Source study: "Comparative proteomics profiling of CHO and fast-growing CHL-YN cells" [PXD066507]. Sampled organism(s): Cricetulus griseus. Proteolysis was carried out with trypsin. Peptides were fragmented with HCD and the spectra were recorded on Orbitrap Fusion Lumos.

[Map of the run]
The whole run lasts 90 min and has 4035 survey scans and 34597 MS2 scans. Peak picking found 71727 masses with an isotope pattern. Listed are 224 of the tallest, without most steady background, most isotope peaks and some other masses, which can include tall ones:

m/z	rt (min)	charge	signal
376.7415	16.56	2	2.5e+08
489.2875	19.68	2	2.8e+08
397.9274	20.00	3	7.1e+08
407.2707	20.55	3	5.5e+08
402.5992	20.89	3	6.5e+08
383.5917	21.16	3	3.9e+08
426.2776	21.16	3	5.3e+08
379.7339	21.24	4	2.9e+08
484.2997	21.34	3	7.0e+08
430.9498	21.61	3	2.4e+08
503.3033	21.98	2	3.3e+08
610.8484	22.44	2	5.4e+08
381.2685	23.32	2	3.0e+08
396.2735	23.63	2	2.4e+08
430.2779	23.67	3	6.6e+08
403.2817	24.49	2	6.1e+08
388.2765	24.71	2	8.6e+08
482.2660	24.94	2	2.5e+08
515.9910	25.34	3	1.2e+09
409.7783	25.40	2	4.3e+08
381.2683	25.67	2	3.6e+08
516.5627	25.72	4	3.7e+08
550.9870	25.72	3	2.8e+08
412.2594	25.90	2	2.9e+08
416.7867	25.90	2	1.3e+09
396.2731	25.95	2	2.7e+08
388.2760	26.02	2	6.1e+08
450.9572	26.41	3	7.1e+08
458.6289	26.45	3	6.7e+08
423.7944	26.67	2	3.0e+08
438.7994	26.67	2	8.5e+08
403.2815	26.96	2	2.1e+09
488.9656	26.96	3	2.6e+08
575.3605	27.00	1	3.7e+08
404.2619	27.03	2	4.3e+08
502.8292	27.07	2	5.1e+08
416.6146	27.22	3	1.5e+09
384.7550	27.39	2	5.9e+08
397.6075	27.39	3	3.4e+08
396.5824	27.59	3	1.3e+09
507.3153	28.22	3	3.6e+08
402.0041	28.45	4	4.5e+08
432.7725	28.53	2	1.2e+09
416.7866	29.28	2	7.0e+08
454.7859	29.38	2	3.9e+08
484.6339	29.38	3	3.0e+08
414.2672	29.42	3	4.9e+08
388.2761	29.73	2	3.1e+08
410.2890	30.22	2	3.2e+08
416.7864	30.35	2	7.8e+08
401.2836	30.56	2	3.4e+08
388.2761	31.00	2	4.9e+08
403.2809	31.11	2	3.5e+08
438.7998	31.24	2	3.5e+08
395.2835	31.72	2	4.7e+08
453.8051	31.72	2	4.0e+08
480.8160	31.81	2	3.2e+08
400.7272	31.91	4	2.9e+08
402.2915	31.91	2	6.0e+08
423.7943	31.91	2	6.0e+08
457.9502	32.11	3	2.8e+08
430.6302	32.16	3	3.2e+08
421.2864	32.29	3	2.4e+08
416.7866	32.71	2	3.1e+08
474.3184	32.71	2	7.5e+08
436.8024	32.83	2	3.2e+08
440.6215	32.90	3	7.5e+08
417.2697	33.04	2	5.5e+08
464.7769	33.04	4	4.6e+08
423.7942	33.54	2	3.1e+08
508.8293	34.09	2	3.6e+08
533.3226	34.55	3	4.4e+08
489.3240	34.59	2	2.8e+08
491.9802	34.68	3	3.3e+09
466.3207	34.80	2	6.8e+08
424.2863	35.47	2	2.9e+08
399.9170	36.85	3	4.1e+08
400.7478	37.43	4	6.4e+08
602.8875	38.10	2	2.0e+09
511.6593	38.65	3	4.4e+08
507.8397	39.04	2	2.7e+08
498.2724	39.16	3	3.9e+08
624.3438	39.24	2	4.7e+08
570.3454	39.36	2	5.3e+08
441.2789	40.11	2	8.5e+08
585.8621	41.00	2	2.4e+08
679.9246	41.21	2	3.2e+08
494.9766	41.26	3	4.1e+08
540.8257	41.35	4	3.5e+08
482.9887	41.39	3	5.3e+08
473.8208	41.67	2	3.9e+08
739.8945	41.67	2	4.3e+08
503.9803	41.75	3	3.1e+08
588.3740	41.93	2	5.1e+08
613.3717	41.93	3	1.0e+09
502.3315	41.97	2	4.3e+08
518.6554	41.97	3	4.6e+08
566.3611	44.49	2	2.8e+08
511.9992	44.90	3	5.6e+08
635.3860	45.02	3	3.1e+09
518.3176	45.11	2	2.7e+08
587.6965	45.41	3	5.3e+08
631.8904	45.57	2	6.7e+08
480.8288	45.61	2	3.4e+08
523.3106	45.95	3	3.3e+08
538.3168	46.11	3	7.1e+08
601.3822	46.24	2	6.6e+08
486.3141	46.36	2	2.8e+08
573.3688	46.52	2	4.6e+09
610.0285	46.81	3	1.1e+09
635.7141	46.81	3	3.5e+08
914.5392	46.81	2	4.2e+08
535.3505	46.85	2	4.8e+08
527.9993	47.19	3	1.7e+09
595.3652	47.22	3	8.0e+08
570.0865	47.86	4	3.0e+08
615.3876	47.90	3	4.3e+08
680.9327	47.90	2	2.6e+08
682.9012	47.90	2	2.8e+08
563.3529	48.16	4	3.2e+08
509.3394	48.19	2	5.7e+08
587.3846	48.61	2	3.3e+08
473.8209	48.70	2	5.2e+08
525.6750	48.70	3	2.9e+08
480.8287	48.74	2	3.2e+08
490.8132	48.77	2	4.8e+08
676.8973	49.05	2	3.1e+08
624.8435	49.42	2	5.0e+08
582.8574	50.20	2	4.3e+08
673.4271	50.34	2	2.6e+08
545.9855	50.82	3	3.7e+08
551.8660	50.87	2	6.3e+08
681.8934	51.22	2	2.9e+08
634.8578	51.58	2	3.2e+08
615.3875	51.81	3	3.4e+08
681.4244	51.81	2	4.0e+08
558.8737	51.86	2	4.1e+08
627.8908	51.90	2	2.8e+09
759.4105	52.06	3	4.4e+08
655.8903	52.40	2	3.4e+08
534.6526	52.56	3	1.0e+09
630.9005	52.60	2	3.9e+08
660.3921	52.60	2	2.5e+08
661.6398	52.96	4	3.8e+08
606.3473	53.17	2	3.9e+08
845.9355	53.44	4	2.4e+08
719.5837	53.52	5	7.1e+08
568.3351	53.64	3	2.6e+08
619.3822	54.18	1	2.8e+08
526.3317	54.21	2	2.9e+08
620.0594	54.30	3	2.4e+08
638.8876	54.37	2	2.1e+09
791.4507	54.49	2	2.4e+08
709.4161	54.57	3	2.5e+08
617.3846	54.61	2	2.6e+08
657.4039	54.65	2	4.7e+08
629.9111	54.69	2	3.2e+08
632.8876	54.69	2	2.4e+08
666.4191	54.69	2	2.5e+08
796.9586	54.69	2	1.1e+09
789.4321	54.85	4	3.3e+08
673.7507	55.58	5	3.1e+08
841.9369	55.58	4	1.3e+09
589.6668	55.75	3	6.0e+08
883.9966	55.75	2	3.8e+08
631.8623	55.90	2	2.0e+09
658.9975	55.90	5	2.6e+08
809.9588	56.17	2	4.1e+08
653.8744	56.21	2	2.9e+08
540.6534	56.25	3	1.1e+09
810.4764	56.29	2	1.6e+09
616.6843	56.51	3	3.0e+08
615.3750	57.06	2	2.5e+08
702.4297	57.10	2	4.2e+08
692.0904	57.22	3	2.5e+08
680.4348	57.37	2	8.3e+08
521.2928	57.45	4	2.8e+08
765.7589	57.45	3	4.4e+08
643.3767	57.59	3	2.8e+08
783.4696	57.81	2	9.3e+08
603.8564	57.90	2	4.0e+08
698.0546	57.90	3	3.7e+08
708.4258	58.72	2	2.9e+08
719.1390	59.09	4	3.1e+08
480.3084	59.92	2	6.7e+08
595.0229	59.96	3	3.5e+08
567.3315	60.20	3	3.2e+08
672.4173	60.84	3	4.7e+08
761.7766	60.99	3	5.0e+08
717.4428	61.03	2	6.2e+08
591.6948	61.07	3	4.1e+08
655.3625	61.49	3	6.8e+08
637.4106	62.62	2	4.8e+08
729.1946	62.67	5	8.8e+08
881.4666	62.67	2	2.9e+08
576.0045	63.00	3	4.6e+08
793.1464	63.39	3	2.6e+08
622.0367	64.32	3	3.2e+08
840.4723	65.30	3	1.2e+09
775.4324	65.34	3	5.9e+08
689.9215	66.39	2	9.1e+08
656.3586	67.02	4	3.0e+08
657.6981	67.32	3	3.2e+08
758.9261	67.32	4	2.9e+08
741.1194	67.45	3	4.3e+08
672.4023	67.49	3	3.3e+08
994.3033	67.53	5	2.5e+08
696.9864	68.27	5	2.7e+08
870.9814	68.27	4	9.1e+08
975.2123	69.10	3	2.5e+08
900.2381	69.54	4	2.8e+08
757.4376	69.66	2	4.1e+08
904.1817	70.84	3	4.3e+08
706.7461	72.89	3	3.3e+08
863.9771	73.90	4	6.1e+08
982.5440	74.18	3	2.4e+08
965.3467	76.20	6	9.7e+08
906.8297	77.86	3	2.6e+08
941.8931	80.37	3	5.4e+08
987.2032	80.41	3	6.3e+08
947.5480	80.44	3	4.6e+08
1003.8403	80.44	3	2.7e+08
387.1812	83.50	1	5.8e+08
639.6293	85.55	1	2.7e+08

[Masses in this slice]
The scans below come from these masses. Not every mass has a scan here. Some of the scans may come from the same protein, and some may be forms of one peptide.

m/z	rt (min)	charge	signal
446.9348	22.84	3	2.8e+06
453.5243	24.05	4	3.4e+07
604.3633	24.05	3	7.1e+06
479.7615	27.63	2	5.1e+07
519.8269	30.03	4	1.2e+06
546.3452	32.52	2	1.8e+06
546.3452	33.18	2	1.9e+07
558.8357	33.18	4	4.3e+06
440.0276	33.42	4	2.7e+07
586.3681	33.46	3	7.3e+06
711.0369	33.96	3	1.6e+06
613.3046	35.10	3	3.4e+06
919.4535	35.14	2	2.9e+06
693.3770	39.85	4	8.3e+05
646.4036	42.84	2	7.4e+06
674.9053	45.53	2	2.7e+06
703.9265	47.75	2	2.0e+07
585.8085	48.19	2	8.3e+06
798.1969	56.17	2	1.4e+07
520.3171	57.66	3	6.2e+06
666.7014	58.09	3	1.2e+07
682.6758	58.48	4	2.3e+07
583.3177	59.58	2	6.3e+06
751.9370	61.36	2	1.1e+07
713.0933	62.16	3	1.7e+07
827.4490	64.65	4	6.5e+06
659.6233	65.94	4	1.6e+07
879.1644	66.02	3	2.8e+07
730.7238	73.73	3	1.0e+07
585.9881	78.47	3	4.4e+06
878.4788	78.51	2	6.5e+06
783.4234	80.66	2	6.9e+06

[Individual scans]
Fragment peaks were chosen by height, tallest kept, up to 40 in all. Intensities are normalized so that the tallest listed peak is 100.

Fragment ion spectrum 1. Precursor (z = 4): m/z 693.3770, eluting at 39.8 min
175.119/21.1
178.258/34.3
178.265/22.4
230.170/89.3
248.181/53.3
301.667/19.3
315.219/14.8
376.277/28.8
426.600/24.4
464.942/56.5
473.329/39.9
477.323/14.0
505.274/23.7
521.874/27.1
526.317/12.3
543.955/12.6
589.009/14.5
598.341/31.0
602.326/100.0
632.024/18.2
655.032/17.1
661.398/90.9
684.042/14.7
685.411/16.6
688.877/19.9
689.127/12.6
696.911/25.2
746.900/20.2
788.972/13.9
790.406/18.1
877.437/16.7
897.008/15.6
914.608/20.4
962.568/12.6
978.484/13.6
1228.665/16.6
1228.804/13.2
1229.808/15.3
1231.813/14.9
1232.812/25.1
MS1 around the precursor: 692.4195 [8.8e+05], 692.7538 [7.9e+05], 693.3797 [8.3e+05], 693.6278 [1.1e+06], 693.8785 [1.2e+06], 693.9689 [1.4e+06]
Proposed peptide: (tmt)-MSK(tmt)K(tmt)DDLASETSSTPGTATR, strong
Ion assignments: 602.33 is y6, 230.17 is intact tag, 464.94 is b6^3, 598.34 is b10^3, 696.91 is b6^2, 426.60 is b5^3, 505.27 is y5, 175.12 is y1, 688.88 is prec-18^4, 301.67 is y6^2, 632.02 is b11^3, 790.41 is y8, 877.44 is y9, 897.01 is b10^2, 788.97 is b8^2, 978.48 is y10, 689.13 is prec-17^4, 526.32 is b8^3

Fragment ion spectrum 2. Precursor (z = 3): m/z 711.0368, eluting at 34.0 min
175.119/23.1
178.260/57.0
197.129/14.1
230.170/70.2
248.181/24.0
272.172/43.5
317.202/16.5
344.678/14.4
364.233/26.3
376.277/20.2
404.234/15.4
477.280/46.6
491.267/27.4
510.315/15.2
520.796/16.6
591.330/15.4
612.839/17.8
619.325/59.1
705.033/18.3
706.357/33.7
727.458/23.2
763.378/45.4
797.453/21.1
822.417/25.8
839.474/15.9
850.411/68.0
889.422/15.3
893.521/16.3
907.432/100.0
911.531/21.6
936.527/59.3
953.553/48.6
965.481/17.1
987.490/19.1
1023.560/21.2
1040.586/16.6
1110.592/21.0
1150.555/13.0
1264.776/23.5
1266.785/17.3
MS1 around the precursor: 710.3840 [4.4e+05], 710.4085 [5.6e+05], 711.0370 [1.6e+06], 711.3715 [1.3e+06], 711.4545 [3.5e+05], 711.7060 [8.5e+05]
Proposed peptide: (tmt)-SSSQSGSGPSSPESIVRPR, very strong
Ion assignments: 907.43 is b8, 230.17 is intact tag, 850.41 is b7, 936.53 is y8-17, 619.33 is b4, 953.55 is y8, 477.28 is y8^2, 763.38 is b6, 272.17 is y2, 706.36 is b5, 491.27 is b3, 364.23 is y6^2, 822.42 is a7, 727.46 is y6, 175.12 is y1, 1023.56 is y9-17, 1110.59 is y10-17, 705.03 is prec-18^3, 612.84 is y11^2, 1040.59 is y9, 520.80 is y9^2, 317.20 is b1, 839.47 is y7-17, 404.23 is b2, 591.33 is a4, 889.42 is b8-18, 510.32 is y4-17

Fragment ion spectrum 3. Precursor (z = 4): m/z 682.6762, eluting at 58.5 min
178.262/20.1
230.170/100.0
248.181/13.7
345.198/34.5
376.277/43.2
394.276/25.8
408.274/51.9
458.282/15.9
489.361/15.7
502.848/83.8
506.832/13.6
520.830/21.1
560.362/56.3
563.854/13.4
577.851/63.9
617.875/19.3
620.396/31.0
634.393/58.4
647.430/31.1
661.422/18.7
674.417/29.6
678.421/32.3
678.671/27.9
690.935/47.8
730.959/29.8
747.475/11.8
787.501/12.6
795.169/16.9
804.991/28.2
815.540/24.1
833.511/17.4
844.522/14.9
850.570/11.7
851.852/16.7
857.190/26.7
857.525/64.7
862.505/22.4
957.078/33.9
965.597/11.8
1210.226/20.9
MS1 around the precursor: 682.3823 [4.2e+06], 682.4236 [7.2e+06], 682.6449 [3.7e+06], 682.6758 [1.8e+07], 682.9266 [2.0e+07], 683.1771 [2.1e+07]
Proposed peptide: (tmt)-DLK(tmt)PQNLLIDDK(tmt)GTIK(tmt), very strong
Ion assignments: 230.17 is intact tag, 502.85 is y5^2, 577.85 is b6^2, 634.39 is b7^2, 560.36 is y6^2, 408.27 is b3^2, 690.94 is b8^2, 376.28 is y1, 345.20 is b1, 957.08 is y13^2, 678.42 is prec-17^4, 647.43 is y4, 730.96 is y9^2, 674.42 is y8^2, 804.99 is b10^2, 678.67 is prec-17^4 13C, 815.54 is b3, 862.51 is b11^2, 520.83 is b5^2, 617.88 is y7^2, 795.17 is y15^3, 458.28 is b2, 489.36 is y2, 844.52 is y11^2, 787.50 is y10^2, 747.48 is b9^2

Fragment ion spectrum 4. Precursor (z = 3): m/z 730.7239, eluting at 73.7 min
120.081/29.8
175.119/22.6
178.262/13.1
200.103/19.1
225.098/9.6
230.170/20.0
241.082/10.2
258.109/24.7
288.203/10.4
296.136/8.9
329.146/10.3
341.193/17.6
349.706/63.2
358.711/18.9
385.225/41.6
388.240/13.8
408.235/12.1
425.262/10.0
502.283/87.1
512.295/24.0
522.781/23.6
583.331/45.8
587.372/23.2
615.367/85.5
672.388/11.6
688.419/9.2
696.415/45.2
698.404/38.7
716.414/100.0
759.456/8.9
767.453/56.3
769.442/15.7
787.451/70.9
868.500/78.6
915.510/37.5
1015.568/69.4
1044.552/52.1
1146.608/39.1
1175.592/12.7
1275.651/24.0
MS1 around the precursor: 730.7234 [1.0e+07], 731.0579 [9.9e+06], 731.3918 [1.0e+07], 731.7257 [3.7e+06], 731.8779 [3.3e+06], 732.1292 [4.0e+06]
Proposed peptide: (tmt)-SANLTAQEMFTALASHIR, very strong
Ion assignments: 716.41 is b5, 502.28 is b3, 615.37 is b4, 868.50 is y8, 787.45 is b6, 1015.57 is y9, 767.45 is y7, 1044.55 is b8, 583.33 is y5, 696.42 is y6, 1146.61 is y10, 698.40 is b5-18, 915.51 is b7, 120.08 is F immonium, 258.11 is int(QE), 512.30 is y4, 1275.65 is y11, 587.37 is a4, 175.12 is y1, 230.17 is intact tag, 200.10 is int(AQ), 769.44 is b6-18, 388.24 is b2, 1175.59 is b9, 408.24 is y3-17, 288.20 is y2, 329.15 is int(AQE), 425.26 is y3, 225.10 is int(SH), 688.42 is a5, 296.14 is int(ASH), 759.46 is a6

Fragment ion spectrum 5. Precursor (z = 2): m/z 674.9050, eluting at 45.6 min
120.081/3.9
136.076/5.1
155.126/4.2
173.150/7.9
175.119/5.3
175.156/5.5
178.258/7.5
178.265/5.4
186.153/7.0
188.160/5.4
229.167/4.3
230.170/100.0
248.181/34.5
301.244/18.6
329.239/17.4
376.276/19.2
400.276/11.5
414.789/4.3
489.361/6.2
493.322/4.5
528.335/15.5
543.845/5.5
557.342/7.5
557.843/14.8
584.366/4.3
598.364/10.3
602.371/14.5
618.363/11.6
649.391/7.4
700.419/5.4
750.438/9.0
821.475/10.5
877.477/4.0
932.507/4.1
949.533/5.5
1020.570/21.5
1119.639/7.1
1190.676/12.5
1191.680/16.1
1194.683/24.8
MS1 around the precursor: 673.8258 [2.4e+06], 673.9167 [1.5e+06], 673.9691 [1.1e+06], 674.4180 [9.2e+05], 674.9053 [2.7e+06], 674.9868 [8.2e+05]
Proposed peptide: (tmt)-VAQATC(cam)K(tmt)L, very strong
Ion assignments: 230.17 is intact tag, 1020.57 is y7, 301.24 is a1, 329.24 is b1, 528.34 is b3, 400.28 is b2, 821.48 is y5, 750.44 is y4, 649.39 is y3, 489.36 is y2, 949.53 is y6, 700.42 is b5, 932.51 is y6-17

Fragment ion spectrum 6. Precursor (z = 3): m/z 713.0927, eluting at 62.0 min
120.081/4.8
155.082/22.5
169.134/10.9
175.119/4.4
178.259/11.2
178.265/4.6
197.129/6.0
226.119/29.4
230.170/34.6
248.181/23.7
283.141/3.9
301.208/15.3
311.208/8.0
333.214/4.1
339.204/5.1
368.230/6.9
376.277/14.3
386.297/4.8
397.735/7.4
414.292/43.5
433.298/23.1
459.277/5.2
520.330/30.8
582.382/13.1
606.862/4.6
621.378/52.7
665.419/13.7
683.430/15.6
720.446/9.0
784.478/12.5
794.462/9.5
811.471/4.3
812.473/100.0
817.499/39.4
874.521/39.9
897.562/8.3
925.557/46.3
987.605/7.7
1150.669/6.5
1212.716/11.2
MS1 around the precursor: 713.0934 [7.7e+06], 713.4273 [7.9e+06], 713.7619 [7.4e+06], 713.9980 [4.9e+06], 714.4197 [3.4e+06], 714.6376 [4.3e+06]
Proposed peptide: (tmt)-ALPATEIPGALGPVTSGK(tmt), very strong
Ion assignments: 812.47 is b6, 621.38 is y4, 925.56 is b7, 414.29 is b2, 874.52 is y7, 817.50 is y6, 230.17 is intact tag, 520.33 is y3, 226.12 is int(PGA), 433.30 is y2, 155.08 is int(PG), 683.43 is b5, 301.21 is b1, 376.28 is y1, 665.42 is b5-18, 582.38 is b4, 784.48 is a6, 1212.72 is y11, 169.13 is int(PV-28), 794.46 is b6-18, 720.45 is y5, 897.56 is a7, 987.61 is y8, 1150.67 is b10, 197.13 is int(PV), 339.20 is int(IPGA), 386.30 is a2, 606.86 is y11^2

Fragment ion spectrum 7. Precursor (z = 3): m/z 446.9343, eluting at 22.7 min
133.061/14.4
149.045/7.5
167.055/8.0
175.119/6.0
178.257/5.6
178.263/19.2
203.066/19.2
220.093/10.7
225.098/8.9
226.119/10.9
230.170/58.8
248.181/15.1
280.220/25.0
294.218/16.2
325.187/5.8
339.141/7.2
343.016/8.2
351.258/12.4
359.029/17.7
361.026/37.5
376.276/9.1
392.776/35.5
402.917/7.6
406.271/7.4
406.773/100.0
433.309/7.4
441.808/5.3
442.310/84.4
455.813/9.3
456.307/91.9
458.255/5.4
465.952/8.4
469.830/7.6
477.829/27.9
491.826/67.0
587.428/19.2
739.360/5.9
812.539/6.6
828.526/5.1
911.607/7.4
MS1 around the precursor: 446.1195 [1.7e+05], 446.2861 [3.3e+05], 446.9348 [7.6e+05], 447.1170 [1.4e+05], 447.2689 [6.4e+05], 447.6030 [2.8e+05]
Proposed peptide: (tmt)-K(tmt)PQVAHSN, very strong
Ion assignments: 406.77 is b3^2, 456.31 is b4^2, 491.83 is b5^2, 230.17 is intact tag, 587.43 is b1, 203.07 is y2-17, 294.22 is b1^2, 133.06 is y1, 226.12 is int(PQ), 220.09 is y2, 225.10 is int(HS), 911.61 is b4, 339.14 is y3-18, 812.54 is b3, 325.19 is int(PQV)

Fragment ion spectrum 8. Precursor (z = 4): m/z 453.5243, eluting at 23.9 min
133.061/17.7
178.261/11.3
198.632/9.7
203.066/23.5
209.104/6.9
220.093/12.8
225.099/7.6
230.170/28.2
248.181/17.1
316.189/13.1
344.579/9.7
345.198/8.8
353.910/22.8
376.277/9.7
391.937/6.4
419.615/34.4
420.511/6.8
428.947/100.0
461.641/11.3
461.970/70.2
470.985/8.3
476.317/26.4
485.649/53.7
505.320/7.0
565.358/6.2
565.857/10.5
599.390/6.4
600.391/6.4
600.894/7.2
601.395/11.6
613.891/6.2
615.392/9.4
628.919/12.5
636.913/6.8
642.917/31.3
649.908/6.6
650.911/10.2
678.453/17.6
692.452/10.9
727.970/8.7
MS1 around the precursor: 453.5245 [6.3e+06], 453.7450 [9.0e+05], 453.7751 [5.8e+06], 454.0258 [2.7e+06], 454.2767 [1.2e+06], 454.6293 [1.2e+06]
Compared with scan 7, this peptide measures about 472.29 Da heavier. Shared peaks include scan 7's y1 and y2. Moved by the same mass, divided by the ion's charge: that scan's b3^2 to 642.92 (b5^2 here), b4^2 to 692.45 (b6^2 here), b5^2 to 727.97 (b7^2 here).
Proposed peptide: (tmt)-DK(tmt)K(tmt)PQVAHSN, very strong
Ion assignments: 428.95 is b5^3, 461.97 is b6^3, 485.65 is b7^3, 642.92 is b5^2, 230.17 is intact tag, 203.07 is y2-17, 353.91 is b3^3, 133.06 is y1, 220.09 is y2, 692.45 is b6^2, 345.20 is b1, 727.97 is b7^2, 225.10 is int(HS), 209.10 is int(AH)

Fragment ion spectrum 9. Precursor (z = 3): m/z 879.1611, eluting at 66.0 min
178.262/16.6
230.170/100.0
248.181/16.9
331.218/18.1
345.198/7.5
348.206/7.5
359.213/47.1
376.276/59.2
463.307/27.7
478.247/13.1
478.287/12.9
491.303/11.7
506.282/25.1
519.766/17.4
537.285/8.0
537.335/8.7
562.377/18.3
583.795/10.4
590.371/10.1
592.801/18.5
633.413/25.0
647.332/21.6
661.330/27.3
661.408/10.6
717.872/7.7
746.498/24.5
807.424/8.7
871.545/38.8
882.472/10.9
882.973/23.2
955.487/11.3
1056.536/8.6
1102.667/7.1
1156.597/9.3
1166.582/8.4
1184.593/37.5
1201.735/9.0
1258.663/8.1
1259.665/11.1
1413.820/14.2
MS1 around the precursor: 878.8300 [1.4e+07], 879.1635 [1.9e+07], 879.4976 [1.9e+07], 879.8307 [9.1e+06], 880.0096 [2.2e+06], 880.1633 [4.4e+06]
Proposed peptide: (tmt)-IGHTGMETQHIVENILAVSK(tmt), very strong
Ion assignments: 230.17 is intact tag, 376.28 is y1, 1184.59 is b9, 463.31 is y2, 661.33 is b10^2, 633.41 is y4, 746.50 is y5, 592.80 is b9^2, 562.38 is y3, 519.77 is b8-18^2, 478.25 is b7^2, 955.49 is b7, 583.80 is b9-18^2, 1156.60 is a9, 1201.74 is y9, 537.34 is b3, 1056.54 is b8, 1166.58 is b9-18, 717.87 is b11^2, 348.21 is b5^2, 1102.67 is y8
Probably co-isolated: (tmt)-EFPGFLENQK(tmt)DPLAVDK(tmt) (3+), giving 491.30 is y2, 506.28 is b2, 590.37 is y3, 661.41 is y4, 807.42 is b5, 871.55 is y6

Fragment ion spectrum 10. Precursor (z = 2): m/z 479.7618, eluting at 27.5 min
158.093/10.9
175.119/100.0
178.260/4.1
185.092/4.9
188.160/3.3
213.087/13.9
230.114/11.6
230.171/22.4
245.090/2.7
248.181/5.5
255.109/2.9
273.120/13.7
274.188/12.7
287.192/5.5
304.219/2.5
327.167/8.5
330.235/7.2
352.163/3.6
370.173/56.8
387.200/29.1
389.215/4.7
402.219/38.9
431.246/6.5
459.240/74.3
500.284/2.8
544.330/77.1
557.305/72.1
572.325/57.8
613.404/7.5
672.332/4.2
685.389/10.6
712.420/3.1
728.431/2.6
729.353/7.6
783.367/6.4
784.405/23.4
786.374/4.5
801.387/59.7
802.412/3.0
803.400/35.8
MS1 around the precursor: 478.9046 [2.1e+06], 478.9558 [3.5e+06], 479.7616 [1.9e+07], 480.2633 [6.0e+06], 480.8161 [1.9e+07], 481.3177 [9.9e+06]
Proposed peptide: (tmt)-GDGIPDR, very strong
Ion assignments: 175.12 is y1, 544.33 is a4, 459.24 is b3, 557.31 is y5, 572.33 is b4, 370.17 is y3-17, 402.22 is b2, 387.20 is y3, 784.41 is b6, 230.17 is intact tag, 213.09 is int(PD), 273.12 is y2-17, 158.09 is y1-17, 431.25 is a3, 287.19 is b1, 185.09 is int(PD-28), 672.33 is y6, 500.28 is y4

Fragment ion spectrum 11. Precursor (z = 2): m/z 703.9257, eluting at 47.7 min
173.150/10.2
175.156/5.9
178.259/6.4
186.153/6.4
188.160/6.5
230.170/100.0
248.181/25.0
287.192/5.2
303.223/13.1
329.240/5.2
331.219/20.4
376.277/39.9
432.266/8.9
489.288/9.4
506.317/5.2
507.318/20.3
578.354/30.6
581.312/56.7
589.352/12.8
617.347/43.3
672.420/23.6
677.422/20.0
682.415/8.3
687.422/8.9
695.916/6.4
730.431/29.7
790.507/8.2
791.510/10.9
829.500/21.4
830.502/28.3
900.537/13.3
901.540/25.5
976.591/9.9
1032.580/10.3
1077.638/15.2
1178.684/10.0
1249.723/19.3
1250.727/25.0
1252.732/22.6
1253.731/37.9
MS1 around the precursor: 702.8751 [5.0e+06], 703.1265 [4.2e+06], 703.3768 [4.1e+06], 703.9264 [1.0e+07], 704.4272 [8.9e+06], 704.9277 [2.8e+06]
Proposed peptide: (tmt)-TTGQIVAMK(tmt), very strong
Ion assignments: 230.17 is intact tag, 617.35 is b4, 376.28 is y1, 578.35 is y3, 730.43 is b5, 901.54 is y6-17, 829.50 is b6, 331.22 is b1, 507.32 is y2, 677.42 is y4, 900.54 is b7, 303.22 is a1, 589.35 is a4, 489.29 is b3, 432.27 is b2, 790.51 is y5

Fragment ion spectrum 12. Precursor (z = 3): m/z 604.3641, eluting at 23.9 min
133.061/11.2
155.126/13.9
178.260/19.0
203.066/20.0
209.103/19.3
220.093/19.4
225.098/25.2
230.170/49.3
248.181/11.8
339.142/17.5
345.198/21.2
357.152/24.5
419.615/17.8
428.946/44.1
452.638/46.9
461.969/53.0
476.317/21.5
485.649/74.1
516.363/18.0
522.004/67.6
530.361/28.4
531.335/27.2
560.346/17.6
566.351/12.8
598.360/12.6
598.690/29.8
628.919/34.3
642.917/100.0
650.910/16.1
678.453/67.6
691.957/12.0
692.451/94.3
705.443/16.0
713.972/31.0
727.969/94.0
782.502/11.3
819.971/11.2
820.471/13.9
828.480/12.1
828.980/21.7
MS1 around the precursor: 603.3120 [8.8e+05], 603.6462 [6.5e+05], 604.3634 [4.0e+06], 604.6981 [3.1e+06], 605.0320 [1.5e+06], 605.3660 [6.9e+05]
Same neutral mass as scan 8, in a different charge state and at about the same time. Shared peaks include scan 8's b1, b5^2, b6^2, b7^2, y1 and y2.
Proposed peptide: (tmt)-DK(tmt)K(tmt)PQVAHSN, very strong
Ion assignments: 642.92 is b5^2, 692.45 is b6^2, 727.97 is b7^2, 230.17 is intact tag, 598.69 is prec-17^3, 530.36 is b3^2, 357.15 is y3, 345.20 is b1, 203.07 is y2-17, 220.09 is y2, 339.14 is y3-18, 598.36 is prec-18^3, 133.06 is y1

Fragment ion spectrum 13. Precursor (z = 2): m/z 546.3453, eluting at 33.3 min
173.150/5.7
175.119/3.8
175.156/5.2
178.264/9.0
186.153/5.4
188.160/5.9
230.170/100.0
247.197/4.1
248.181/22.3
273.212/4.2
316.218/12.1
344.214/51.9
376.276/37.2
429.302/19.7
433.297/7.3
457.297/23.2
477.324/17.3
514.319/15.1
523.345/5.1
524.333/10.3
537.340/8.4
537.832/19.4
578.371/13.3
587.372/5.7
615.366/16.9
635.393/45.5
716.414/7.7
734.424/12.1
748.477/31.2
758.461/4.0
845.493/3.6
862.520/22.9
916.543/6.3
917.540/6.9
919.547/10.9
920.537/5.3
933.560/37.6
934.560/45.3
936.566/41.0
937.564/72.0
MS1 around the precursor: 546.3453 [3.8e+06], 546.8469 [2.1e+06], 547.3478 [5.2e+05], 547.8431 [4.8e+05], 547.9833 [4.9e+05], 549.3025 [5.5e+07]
Proposed peptide: (tmt)-GAVGTTK(tmt), strong
Ion assignments: 230.17 is intact tag, 635.39 is y4, 376.28 is y1, 457.30 is b3, 429.30 is a3, 537.83 is prec-17^2, 477.32 is y2, 615.37 is b5, 514.32 is b4, 578.37 is y3, 537.34 is prec-18^2, 716.41 is b6, 587.37 is a5

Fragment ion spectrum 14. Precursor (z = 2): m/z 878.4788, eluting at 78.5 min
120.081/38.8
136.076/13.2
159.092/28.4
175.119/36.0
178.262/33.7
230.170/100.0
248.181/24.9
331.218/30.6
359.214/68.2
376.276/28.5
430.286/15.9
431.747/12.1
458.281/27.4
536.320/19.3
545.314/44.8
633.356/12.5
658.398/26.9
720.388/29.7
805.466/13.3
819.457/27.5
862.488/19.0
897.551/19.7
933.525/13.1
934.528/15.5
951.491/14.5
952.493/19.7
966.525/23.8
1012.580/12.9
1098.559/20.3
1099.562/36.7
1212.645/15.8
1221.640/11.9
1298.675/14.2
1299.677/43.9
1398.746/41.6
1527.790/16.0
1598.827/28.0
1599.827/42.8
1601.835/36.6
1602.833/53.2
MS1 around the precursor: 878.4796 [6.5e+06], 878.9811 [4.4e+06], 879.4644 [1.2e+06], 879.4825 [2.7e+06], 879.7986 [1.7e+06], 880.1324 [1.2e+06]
Proposed peptide: (tmt)-EVSIFGAASELFTR, very strong
Ion assignments: 230.17 is intact tag, 359.21 is b1, 545.31 is b3, 120.08 is F immonium, 175.12 is y1, 331.22 is a1, 458.28 is b2, 658.40 is b4, 1098.56 is y10, 536.32 is y4, 862.49 is b6, 430.29 is a2, 934.53 is b7 13C, 951.49 is y9, 1298.68 is y12, 805.47 is b5, 933.53 is b7

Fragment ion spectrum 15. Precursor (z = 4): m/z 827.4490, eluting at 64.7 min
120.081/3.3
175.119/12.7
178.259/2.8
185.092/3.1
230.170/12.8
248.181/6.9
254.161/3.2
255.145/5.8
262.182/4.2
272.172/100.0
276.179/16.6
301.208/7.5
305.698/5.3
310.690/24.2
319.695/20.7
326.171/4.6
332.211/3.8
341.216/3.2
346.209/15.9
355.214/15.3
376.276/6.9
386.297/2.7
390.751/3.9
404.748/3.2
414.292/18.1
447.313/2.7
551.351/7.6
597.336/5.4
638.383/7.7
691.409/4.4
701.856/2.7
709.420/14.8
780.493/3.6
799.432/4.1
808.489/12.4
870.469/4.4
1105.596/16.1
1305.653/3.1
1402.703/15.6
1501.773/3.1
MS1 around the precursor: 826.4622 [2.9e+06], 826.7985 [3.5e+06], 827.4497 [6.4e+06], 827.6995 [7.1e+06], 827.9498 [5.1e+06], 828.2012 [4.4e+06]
Proposed peptide: (tmt)-AIHSAVPSETVLRPLYMDVQATTPLDPR, strong
Ion assignments: 272.17 is y2, 310.69 is b4-18^2, 319.70 is b4^2, 414.29 is b2, 276.18 is b3^2, 1105.60 is b18^2, 346.21 is b5-18^2, 355.21 is b5^2, 709.42 is b5, 230.17 is intact tag, 175.12 is y1, 808.49 is b6, 638.38 is b4, 551.35 is b3, 301.21 is b1, 255.15 is y2-17, 597.34 is y5, 326.17 is int(PLD), 870.47 is y8, 691.41 is b5-18, 799.43 is y7, 780.49 is a6, 254.16 is y2-18, 404.75 is b6^2, 185.09 is int(PS), 386.30 is a2

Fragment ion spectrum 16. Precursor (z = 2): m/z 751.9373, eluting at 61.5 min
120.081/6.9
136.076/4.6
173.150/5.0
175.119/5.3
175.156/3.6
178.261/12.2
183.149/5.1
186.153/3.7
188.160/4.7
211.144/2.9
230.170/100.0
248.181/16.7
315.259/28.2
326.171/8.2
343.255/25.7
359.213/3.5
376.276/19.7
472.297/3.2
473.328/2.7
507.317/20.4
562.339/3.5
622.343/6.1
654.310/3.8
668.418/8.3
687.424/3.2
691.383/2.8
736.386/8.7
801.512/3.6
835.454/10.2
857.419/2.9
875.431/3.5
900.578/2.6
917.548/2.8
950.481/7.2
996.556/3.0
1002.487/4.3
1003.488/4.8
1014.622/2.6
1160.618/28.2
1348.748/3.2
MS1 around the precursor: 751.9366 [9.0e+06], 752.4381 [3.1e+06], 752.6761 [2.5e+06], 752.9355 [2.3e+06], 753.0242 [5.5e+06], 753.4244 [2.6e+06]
Proposed peptide: (tmt)-IPLDVNDMK(tmt), very strong
Ion assignments: 230.17 is intact tag, 315.26 is a1, 1160.62 is y8, 343.26 is b1, 507.32 is y2, 376.28 is y1, 835.45 is y5, 736.39 is y4, 668.42 is b4, 326.17 is int(PLD), 950.48 is y6, 622.34 is y3, 183.15 is int(PL-28), 654.31 is int(PLDVND), 996.56 is b7, 211.14 is int(PL)

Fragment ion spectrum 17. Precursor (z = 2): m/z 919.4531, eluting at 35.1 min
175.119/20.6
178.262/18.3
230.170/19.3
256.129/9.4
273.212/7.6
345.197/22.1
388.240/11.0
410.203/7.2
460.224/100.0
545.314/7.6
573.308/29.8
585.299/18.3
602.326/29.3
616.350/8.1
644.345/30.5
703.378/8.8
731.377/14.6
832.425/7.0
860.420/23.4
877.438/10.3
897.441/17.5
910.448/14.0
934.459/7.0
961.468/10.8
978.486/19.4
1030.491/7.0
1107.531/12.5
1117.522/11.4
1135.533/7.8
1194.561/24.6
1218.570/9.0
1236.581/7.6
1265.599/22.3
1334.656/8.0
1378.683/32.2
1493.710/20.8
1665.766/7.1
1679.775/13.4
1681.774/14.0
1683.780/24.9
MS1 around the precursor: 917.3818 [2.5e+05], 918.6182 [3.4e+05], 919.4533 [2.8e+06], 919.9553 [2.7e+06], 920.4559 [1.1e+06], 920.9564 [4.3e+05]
Relative to scan 1, this peptide measures about 932.59 Da lighter. The peaks in common include scan 1's y1, y6, y9 and y10.
Proposed peptide: (tmt)-DDLASETSSTPGTATR, very strong
Ion assignments: 460.22 is b2, 1378.68 is y14, 644.35 is b4, 573.31 is b3, 602.33 is y6, 1194.56 is y12, 860.42 is b6, 1265.60 is y13, 345.20 is b1, 1493.71 is y15, 175.12 is y1, 978.49 is y10, 230.17 is intact tag, 585.30 is y6-17, 731.38 is b5, 910.45 is prec-18^2, 1107.53 is y11, 1117.52 is b9-18, 961.47 is b7, 877.44 is y9, 256.13 is int(TPG), 1218.57 is b10-18, 703.38 is y7, 616.35 is a4, 1135.53 is b9, 1236.58 is b10, 545.31 is a3, 832.43 is a6, 1030.49 is b8-18

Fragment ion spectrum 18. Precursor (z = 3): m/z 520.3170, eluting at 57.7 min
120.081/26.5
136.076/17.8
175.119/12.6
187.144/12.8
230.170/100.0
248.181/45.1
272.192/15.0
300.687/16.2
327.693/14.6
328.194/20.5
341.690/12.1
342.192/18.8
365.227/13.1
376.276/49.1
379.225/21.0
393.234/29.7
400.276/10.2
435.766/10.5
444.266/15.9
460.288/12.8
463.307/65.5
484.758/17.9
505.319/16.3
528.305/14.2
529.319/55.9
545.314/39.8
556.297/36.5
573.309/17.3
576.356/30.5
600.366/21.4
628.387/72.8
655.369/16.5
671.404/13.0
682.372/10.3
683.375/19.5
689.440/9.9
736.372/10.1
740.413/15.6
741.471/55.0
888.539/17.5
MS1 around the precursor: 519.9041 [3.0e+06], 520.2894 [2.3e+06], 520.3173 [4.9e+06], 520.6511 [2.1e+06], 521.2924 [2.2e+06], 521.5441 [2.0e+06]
Proposed peptide: (tmt)-AVEVLFAHSK(tmt), very strong
Ion assignments: 230.17 is intact tag, 628.39 is b4, 463.31 is y2, 529.32 is b3, 741.47 is b5, 376.28 is y1, 120.08 is F immonium, 600.37 is y3, 888.54 is b6, 300.69 is y3^2, 327.69 is y4-17^2, 671.40 is y4, 400.28 is b2

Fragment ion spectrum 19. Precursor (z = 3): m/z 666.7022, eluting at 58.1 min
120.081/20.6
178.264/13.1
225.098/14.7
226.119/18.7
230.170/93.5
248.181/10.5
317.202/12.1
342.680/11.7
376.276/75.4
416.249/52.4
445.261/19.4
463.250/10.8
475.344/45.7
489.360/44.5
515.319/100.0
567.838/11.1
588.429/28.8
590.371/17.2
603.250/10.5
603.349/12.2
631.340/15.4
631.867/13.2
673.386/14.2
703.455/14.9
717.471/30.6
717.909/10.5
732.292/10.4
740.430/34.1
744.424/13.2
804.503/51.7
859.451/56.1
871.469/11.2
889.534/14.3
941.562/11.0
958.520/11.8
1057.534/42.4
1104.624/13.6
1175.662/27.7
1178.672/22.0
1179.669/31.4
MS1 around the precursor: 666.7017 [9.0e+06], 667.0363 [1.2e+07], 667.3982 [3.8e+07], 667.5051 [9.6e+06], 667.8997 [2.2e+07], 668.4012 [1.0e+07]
Proposed peptide: (tmt)-WVPQMADHSEVLK(tmt), very strong
Ion assignments: 515.32 is b2, 230.17 is intact tag, 376.28 is y1, 416.25 is b1, 804.50 is y5, 489.36 is y2, 1057.53 is b7, 740.43 is b4, 717.47 is y4, 588.43 is y3, 226.12 is int(PQ), 225.10 is int(HS), 871.47 is b5, 941.56 is y6

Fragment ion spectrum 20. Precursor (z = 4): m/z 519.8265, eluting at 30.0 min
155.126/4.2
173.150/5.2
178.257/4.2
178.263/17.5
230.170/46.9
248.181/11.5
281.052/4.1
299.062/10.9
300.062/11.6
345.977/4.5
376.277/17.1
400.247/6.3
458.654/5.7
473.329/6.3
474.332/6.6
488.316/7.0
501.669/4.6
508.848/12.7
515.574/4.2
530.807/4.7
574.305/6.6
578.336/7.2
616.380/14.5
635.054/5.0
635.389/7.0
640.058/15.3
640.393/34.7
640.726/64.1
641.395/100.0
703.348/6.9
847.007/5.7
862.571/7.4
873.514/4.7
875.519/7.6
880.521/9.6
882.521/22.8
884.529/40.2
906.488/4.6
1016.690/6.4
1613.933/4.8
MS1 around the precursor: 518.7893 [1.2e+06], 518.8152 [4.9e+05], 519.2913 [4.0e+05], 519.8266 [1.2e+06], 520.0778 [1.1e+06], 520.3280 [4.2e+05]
Proposed peptide: (tmt)-SQEEK(tmt)PSK(tmt)VK(tmt), moderate
Ion assignments: 230.17 is intact tag, 376.28 is y1, 508.85 is y5^2, 703.35 is b4, 574.31 is b3, 1016.69 is y5, 458.65 is y6^3, 530.81 is b5^2, 501.67 is y7^3, 515.57 is prec-17^4

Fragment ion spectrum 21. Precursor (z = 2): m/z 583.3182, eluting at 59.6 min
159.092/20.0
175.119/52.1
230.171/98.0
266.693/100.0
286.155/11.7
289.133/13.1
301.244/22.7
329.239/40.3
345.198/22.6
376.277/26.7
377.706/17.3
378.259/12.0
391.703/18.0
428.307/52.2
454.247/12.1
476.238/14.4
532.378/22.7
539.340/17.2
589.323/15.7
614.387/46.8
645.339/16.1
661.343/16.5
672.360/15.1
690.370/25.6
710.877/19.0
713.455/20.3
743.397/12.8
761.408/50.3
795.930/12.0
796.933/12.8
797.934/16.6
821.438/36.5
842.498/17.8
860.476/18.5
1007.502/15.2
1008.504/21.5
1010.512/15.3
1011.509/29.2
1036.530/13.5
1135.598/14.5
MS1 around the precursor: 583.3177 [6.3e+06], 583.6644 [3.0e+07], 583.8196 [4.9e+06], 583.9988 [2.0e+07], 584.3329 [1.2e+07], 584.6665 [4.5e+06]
Proposed peptide: (tmt)-DMLTAVMR, very strong
Ion assignments: 230.17 is intact tag, 175.12 is y1, 761.41 is b5, 821.44 is y7, 690.37 is b4, 345.20 is b1, 860.48 is b6, 589.32 is b3, 672.36 is b4-18, 476.24 is b2, 289.13 is y2-17, 743.40 is b5-18
Probably co-isolated: (tmt)-VVWVEEMDK(tmt)R (3+), giving 428.31 is b2, 532.38 is y2, 614.39 is b3, 713.46 is b4, 842.50 is b5, 1036.53 is y6, 1135.60 is y7

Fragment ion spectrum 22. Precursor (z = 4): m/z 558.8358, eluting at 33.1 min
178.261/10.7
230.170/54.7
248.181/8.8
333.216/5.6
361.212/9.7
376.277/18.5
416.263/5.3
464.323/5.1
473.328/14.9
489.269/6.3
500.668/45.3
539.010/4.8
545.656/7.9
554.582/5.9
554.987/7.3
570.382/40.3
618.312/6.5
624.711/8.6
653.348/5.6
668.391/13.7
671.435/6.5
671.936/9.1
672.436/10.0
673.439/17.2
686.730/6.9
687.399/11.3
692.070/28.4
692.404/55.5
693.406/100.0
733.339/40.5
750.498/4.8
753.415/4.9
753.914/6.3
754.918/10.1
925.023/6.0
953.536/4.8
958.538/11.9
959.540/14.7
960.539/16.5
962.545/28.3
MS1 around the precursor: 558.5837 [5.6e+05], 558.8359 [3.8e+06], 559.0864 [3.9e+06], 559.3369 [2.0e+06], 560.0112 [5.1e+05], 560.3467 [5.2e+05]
Proposed peptide: (tmt)-MQEN(deam)GTGK(tmt)K(tmt)PPK(tmt), very strong
Ion assignments: 230.17 is intact tag, 500.67 is y8^3, 733.34 is b4, 570.38 is y3, 376.28 is y1, 473.33 is y2, 361.21 is b1, 624.71 is y11^3, 554.99 is b9^3, 618.31 is b3, 489.27 is b2, 554.58 is prec-17^4, 333.22 is a1, 653.35 is b8^2, 464.32 is y4^2, 750.50 is y8^2, 539.01 is y9^3

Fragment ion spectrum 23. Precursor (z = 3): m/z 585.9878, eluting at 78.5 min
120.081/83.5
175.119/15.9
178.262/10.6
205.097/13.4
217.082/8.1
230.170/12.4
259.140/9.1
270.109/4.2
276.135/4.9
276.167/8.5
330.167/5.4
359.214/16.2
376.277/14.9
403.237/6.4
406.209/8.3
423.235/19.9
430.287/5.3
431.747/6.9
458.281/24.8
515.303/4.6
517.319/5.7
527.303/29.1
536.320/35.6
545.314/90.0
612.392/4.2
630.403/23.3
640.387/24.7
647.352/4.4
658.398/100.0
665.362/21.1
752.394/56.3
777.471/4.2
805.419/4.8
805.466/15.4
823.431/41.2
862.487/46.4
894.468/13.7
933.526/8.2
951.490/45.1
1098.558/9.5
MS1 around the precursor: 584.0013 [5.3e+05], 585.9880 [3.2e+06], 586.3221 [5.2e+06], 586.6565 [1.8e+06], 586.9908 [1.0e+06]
Same neutral mass as scan 14, in a different charge state and at about the same time. Shared peaks include that scan's b4, b5, b6, b7, y1, y4, y9 and y10.
Proposed peptide: (tmt)-EVSIFGAASELFTR, very strong
Ion assignments: 658.40 is b4, 545.31 is b3, 120.08 is F immonium, 752.39 is y6, 862.49 is b6, 951.49 is y9, 823.43 is y7, 536.32 is y4, 527.30 is b3-18, 458.28 is b2, 640.39 is b4-18, 630.40 is a4, 665.36 is y5, 423.24 is y3, 359.21 is b1, 175.12 is y1, 805.47 is b5, 894.47 is y8, 205.10 is int(FG), 230.17 is intact tag, 1098.56 is y10, 259.14 is y2-17, 276.17 is y2, 406.21 is y3-17, 933.53 is b7, 217.08 is int(SE), 517.32 is a3, 330.17 is int(SEL), 430.29 is a2, 276.14 is int(FGA), 805.42 is y7-18, 647.35 is y5-18, 777.47 is a5

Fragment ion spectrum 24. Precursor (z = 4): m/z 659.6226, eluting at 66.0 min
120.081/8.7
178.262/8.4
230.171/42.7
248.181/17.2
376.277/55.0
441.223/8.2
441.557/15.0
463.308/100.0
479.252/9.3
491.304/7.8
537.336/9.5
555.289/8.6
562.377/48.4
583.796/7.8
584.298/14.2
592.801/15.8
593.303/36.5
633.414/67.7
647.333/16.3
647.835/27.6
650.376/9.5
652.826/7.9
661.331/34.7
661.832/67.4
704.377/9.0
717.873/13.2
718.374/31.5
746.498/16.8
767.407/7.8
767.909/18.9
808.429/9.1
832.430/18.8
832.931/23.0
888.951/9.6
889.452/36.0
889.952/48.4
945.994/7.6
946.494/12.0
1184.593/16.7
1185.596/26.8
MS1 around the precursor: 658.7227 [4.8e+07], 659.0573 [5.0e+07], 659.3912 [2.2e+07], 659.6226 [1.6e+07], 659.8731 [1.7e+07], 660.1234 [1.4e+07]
Same neutral mass as scan 9, at another charge and at about the same time. Shared peaks include scan 9's b9^2, b10^2, b11^2, y1, y2, y3, y4 and y5.
Proposed peptide: (tmt)-IGHTGMETQHIVENILAVSK(tmt), very strong
Ion assignments: 463.31 is y2, 633.41 is y4, 376.28 is y1, 562.38 is y3, 230.17 is intact tag, 661.33 is b10^2, 746.50 is y5, 1184.59 is b9, 592.80 is b9^2, 717.87 is b11^2, 888.95 is b14^2, 537.34 is b3, 808.43 is b6-18, 441.22 is b10^3, 583.80 is b9-18^2, 767.41 is b12^2

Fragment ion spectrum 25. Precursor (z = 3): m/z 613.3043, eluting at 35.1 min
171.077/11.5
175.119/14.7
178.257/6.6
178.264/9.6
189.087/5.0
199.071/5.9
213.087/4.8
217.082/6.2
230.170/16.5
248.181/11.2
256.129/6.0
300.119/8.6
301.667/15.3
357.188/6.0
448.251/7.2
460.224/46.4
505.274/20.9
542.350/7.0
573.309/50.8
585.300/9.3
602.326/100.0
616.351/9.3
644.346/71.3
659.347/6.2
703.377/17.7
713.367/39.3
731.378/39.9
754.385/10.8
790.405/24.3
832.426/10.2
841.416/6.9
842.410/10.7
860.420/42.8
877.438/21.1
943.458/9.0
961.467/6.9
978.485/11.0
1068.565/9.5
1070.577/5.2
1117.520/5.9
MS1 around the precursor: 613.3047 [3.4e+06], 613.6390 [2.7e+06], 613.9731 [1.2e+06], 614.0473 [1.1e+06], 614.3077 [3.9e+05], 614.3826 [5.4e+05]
The same neutral mass as scan 17, in a different charge state and at about the same time. Shared peaks include that scan's b5, b6, b7, y1, y6, y7, y9 and y10.
Proposed peptide: (tmt)-DDLASETSSTPGTATR, very strong
Ion assignments: 602.33 is y6, 644.35 is b4, 573.31 is b3, 460.22 is b2, 860.42 is b6, 731.38 is b5, 713.37 is b5-18, 790.41 is y8, 877.44 is y9, 505.27 is y5, 703.38 is y7, 230.17 is intact tag, 301.67 is y6^2, 175.12 is y1, 171.08 is int(TS-18), 978.49 is y10, 842.41 is b6-18, 832.43 is a6, 585.30 is y6-17, 616.35 is a4, 943.46 is b7-18, 448.25 is y4, 961.47 is b7, 217.08 is int(SE), 256.13 is int(TPG), 199.07 is int(SE-18), 1117.52 is b9-18, 189.09 is int(TS)

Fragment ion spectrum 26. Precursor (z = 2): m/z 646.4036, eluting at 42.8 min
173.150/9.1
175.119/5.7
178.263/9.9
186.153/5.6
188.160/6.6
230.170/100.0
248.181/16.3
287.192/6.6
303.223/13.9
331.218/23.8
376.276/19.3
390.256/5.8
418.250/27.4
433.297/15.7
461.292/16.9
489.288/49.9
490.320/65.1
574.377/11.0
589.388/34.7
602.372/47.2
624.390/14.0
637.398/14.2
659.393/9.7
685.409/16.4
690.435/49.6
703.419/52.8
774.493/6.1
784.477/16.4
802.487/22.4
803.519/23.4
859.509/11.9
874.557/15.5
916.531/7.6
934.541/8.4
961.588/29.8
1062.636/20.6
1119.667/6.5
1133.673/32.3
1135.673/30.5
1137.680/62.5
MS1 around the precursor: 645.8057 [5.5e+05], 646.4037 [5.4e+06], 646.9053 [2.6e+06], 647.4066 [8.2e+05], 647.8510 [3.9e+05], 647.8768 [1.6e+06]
Proposed peptide: (tmt)-TSALTVGGK(tmt), very strong
Ion assignments: 230.17 is intact tag, 490.32 is y3, 703.42 is b5, 489.29 is b3, 690.44 is y5, 602.37 is b4, 589.39 is y4, 961.59 is y8, 418.25 is b2, 331.22 is b1, 803.52 is y6, 802.49 is b6, 376.28 is y1, 461.29 is a3, 784.48 is b6-18, 685.41 is b5-18, 433.30 is y2, 874.56 is y7, 637.40 is prec-18^2, 303.22 is a1, 859.51 is b7, 574.38 is a4, 916.53 is b8, 774.49 is a6, 390.26 is a2

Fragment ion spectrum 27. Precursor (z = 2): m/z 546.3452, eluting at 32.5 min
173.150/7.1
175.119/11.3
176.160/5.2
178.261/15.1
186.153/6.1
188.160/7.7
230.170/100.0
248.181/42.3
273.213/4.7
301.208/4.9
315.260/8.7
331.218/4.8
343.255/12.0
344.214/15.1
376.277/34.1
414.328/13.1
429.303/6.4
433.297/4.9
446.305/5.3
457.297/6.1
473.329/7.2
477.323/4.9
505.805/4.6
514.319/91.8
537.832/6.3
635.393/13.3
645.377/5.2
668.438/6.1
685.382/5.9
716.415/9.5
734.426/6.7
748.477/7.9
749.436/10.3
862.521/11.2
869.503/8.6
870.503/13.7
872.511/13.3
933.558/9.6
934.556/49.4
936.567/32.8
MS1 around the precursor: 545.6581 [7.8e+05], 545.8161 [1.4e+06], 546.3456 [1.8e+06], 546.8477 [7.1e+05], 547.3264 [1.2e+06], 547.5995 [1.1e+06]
The same precursor as scan 13. The peaks in common include scan 13's b3, b4, b6, y1, y2 and y4.
Proposed peptide: (tmt)-GAVGTTK(tmt), moderate
Ion assignments: 230.17 is intact tag, 514.32 is b4, 376.28 is y1, 635.39 is y4, 716.42 is b6, 429.30 is a3, 537.83 is prec-17^2, 457.30 is b3, 477.32 is y2

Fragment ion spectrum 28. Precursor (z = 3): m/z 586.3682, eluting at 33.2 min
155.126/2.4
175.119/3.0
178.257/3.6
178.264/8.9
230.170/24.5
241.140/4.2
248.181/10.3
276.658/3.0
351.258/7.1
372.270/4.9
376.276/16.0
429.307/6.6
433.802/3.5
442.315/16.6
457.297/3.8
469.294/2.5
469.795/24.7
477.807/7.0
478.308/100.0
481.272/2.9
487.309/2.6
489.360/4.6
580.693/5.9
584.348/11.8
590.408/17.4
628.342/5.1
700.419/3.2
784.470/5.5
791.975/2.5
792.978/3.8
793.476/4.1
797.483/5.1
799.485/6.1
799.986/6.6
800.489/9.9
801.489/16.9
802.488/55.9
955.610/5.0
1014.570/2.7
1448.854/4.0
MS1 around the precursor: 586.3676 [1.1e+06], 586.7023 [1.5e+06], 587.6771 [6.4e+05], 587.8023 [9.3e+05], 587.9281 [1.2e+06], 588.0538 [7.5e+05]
Proposed peptide: (tmt)-K(tmt)RPDPDTLK(tmt), very strong
Ion assignments: 478.31 is b4^2, 802.49 is y5, 469.80 is b4-17^2, 230.17 is intact tag, 590.41 is y3, 376.28 is y1, 584.35 is b6^2, 580.69 is prec-17^3, 784.47 is y5-18, 955.61 is b4, 372.27 is b2^2, 489.36 is y2, 1014.57 is y7

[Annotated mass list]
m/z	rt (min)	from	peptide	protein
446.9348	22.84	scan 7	(tmt)-K(tmt)PQVAHSN	Rsl1d1
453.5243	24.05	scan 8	(tmt)-DK(tmt)K(tmt)PQVAHSN	Rsl1d1
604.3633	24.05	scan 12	(tmt)-DK(tmt)K(tmt)PQVAHSN	Rsl1d1
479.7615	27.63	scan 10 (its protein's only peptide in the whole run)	(tmt)-GDGIPDR	Pre-B lymphocyte protein 3 (G3IDZ1) (rests on one peptide)
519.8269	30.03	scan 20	(tmt)-SQEEK(tmt)PSK(tmt)VK(tmt) (uncertain)	Rsl1d1, if the peptide is right
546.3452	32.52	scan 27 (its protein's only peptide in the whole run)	(tmt)-GAVGTTK(tmt) (uncertain)	Fam135b, if the peptide is right (rests on one peptide)
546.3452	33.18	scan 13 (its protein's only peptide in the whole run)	(tmt)-GAVGTTK(tmt)	Fam135b (rests on one peptide)
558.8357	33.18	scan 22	(tmt)-MQEN(deam)GTGK(tmt)K(tmt)PPK(tmt)	Rsl1d1
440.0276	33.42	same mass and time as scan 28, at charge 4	(tmt)-K(tmt)RPDPDTLK(tmt)	Rsl1d1
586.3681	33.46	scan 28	(tmt)-K(tmt)RPDPDTLK(tmt)	Rsl1d1
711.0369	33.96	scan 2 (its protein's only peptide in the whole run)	(tmt)-SSSQSGSGPSSPESIVRPR	Lrch4 (rests on one peptide)
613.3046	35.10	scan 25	(tmt)-DDLASETSSTPGTATR	Rsl1d1
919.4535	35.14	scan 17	(tmt)-DDLASETSSTPGTATR	Rsl1d1
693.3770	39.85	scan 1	(tmt)-MSK(tmt)K(tmt)DDLASETSSTPGTATR	Rsl1d1
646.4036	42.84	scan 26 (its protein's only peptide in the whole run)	(tmt)-TSALTVGGK(tmt)	Mrpl3 (rests on one peptide)
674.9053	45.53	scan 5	(tmt)-VAQATC(cam)K(tmt)L	Hmgcl
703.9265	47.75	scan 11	(tmt)-TTGQIVAMK(tmt)	Cdk1
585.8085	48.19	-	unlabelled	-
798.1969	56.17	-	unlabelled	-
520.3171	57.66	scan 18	(tmt)-AVEVLFAHSK(tmt)	Rsl1d1
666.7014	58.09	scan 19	(tmt)-WVPQMADHSEVLK(tmt)	Hmgcl
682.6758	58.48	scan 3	(tmt)-DLK(tmt)PQNLLIDDK(tmt)GTIK(tmt)	Cdk1
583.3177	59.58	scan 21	(tmt)-DMLTAVMR	Hmgcl
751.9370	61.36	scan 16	(tmt)-IPLDVNDMK(tmt)	Nfs1
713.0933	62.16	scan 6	(tmt)-ALPATEIPGALGPVTSGK(tmt)	Rsl1d1
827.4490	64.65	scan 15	(tmt)-AIHSAVPSETVLRPLYMDVQATTPLDPR	Nfs1
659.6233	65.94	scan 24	(tmt)-IGHTGMETQHIVENILAVSK(tmt)	Rsl1d1
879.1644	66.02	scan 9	(tmt)-IGHTGMETQHIVENILAVSK(tmt)	Rsl1d1
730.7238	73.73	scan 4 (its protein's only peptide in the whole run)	(tmt)-SANLTAQEMFTALASHIR	Mrpl53 (rests on one peptide)
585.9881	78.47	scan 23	(tmt)-EVSIFGAASELFTR	Hmgcl
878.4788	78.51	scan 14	(tmt)-EVSIFGAASELFTR	Hmgcl
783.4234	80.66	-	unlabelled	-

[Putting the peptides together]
- Scans 1, 6, 7, 8, 9, 12, 17, 18, 22, 24, 25 and 28: 9 peptides of Ribosomal L1 domain-containing protein 1 (Rsl1d1, G3GWL7). These scans cover residues 37-46, 212-231, 303-322, 362-382, 388-405 and 433-442 of its 442 residues. Scan 20 may belong here too.
- Scans 3 and 11: 2 peptides of Cell division control protein 2-like (Cdk1, G3HVL1). These scans cover residues 25-33 and 128-143 of its 297 residues.
- Scans 5, 14, 19, 21 and 23: 4 peptides of Hydroxymethylglutaryl-CoA lyase, mitochondrial (Hmgcl, A0A9J7FCZ1). These scans cover residues 90-102, 132-145, 225-232 and 327-334 of its 334 residues.
- Scans 15 and 16: 2 peptides of Cysteine desulfurase (Nfs1, A0A8C2LAY9). These scans cover residues 44-71 and 239-247 of its 456 residues.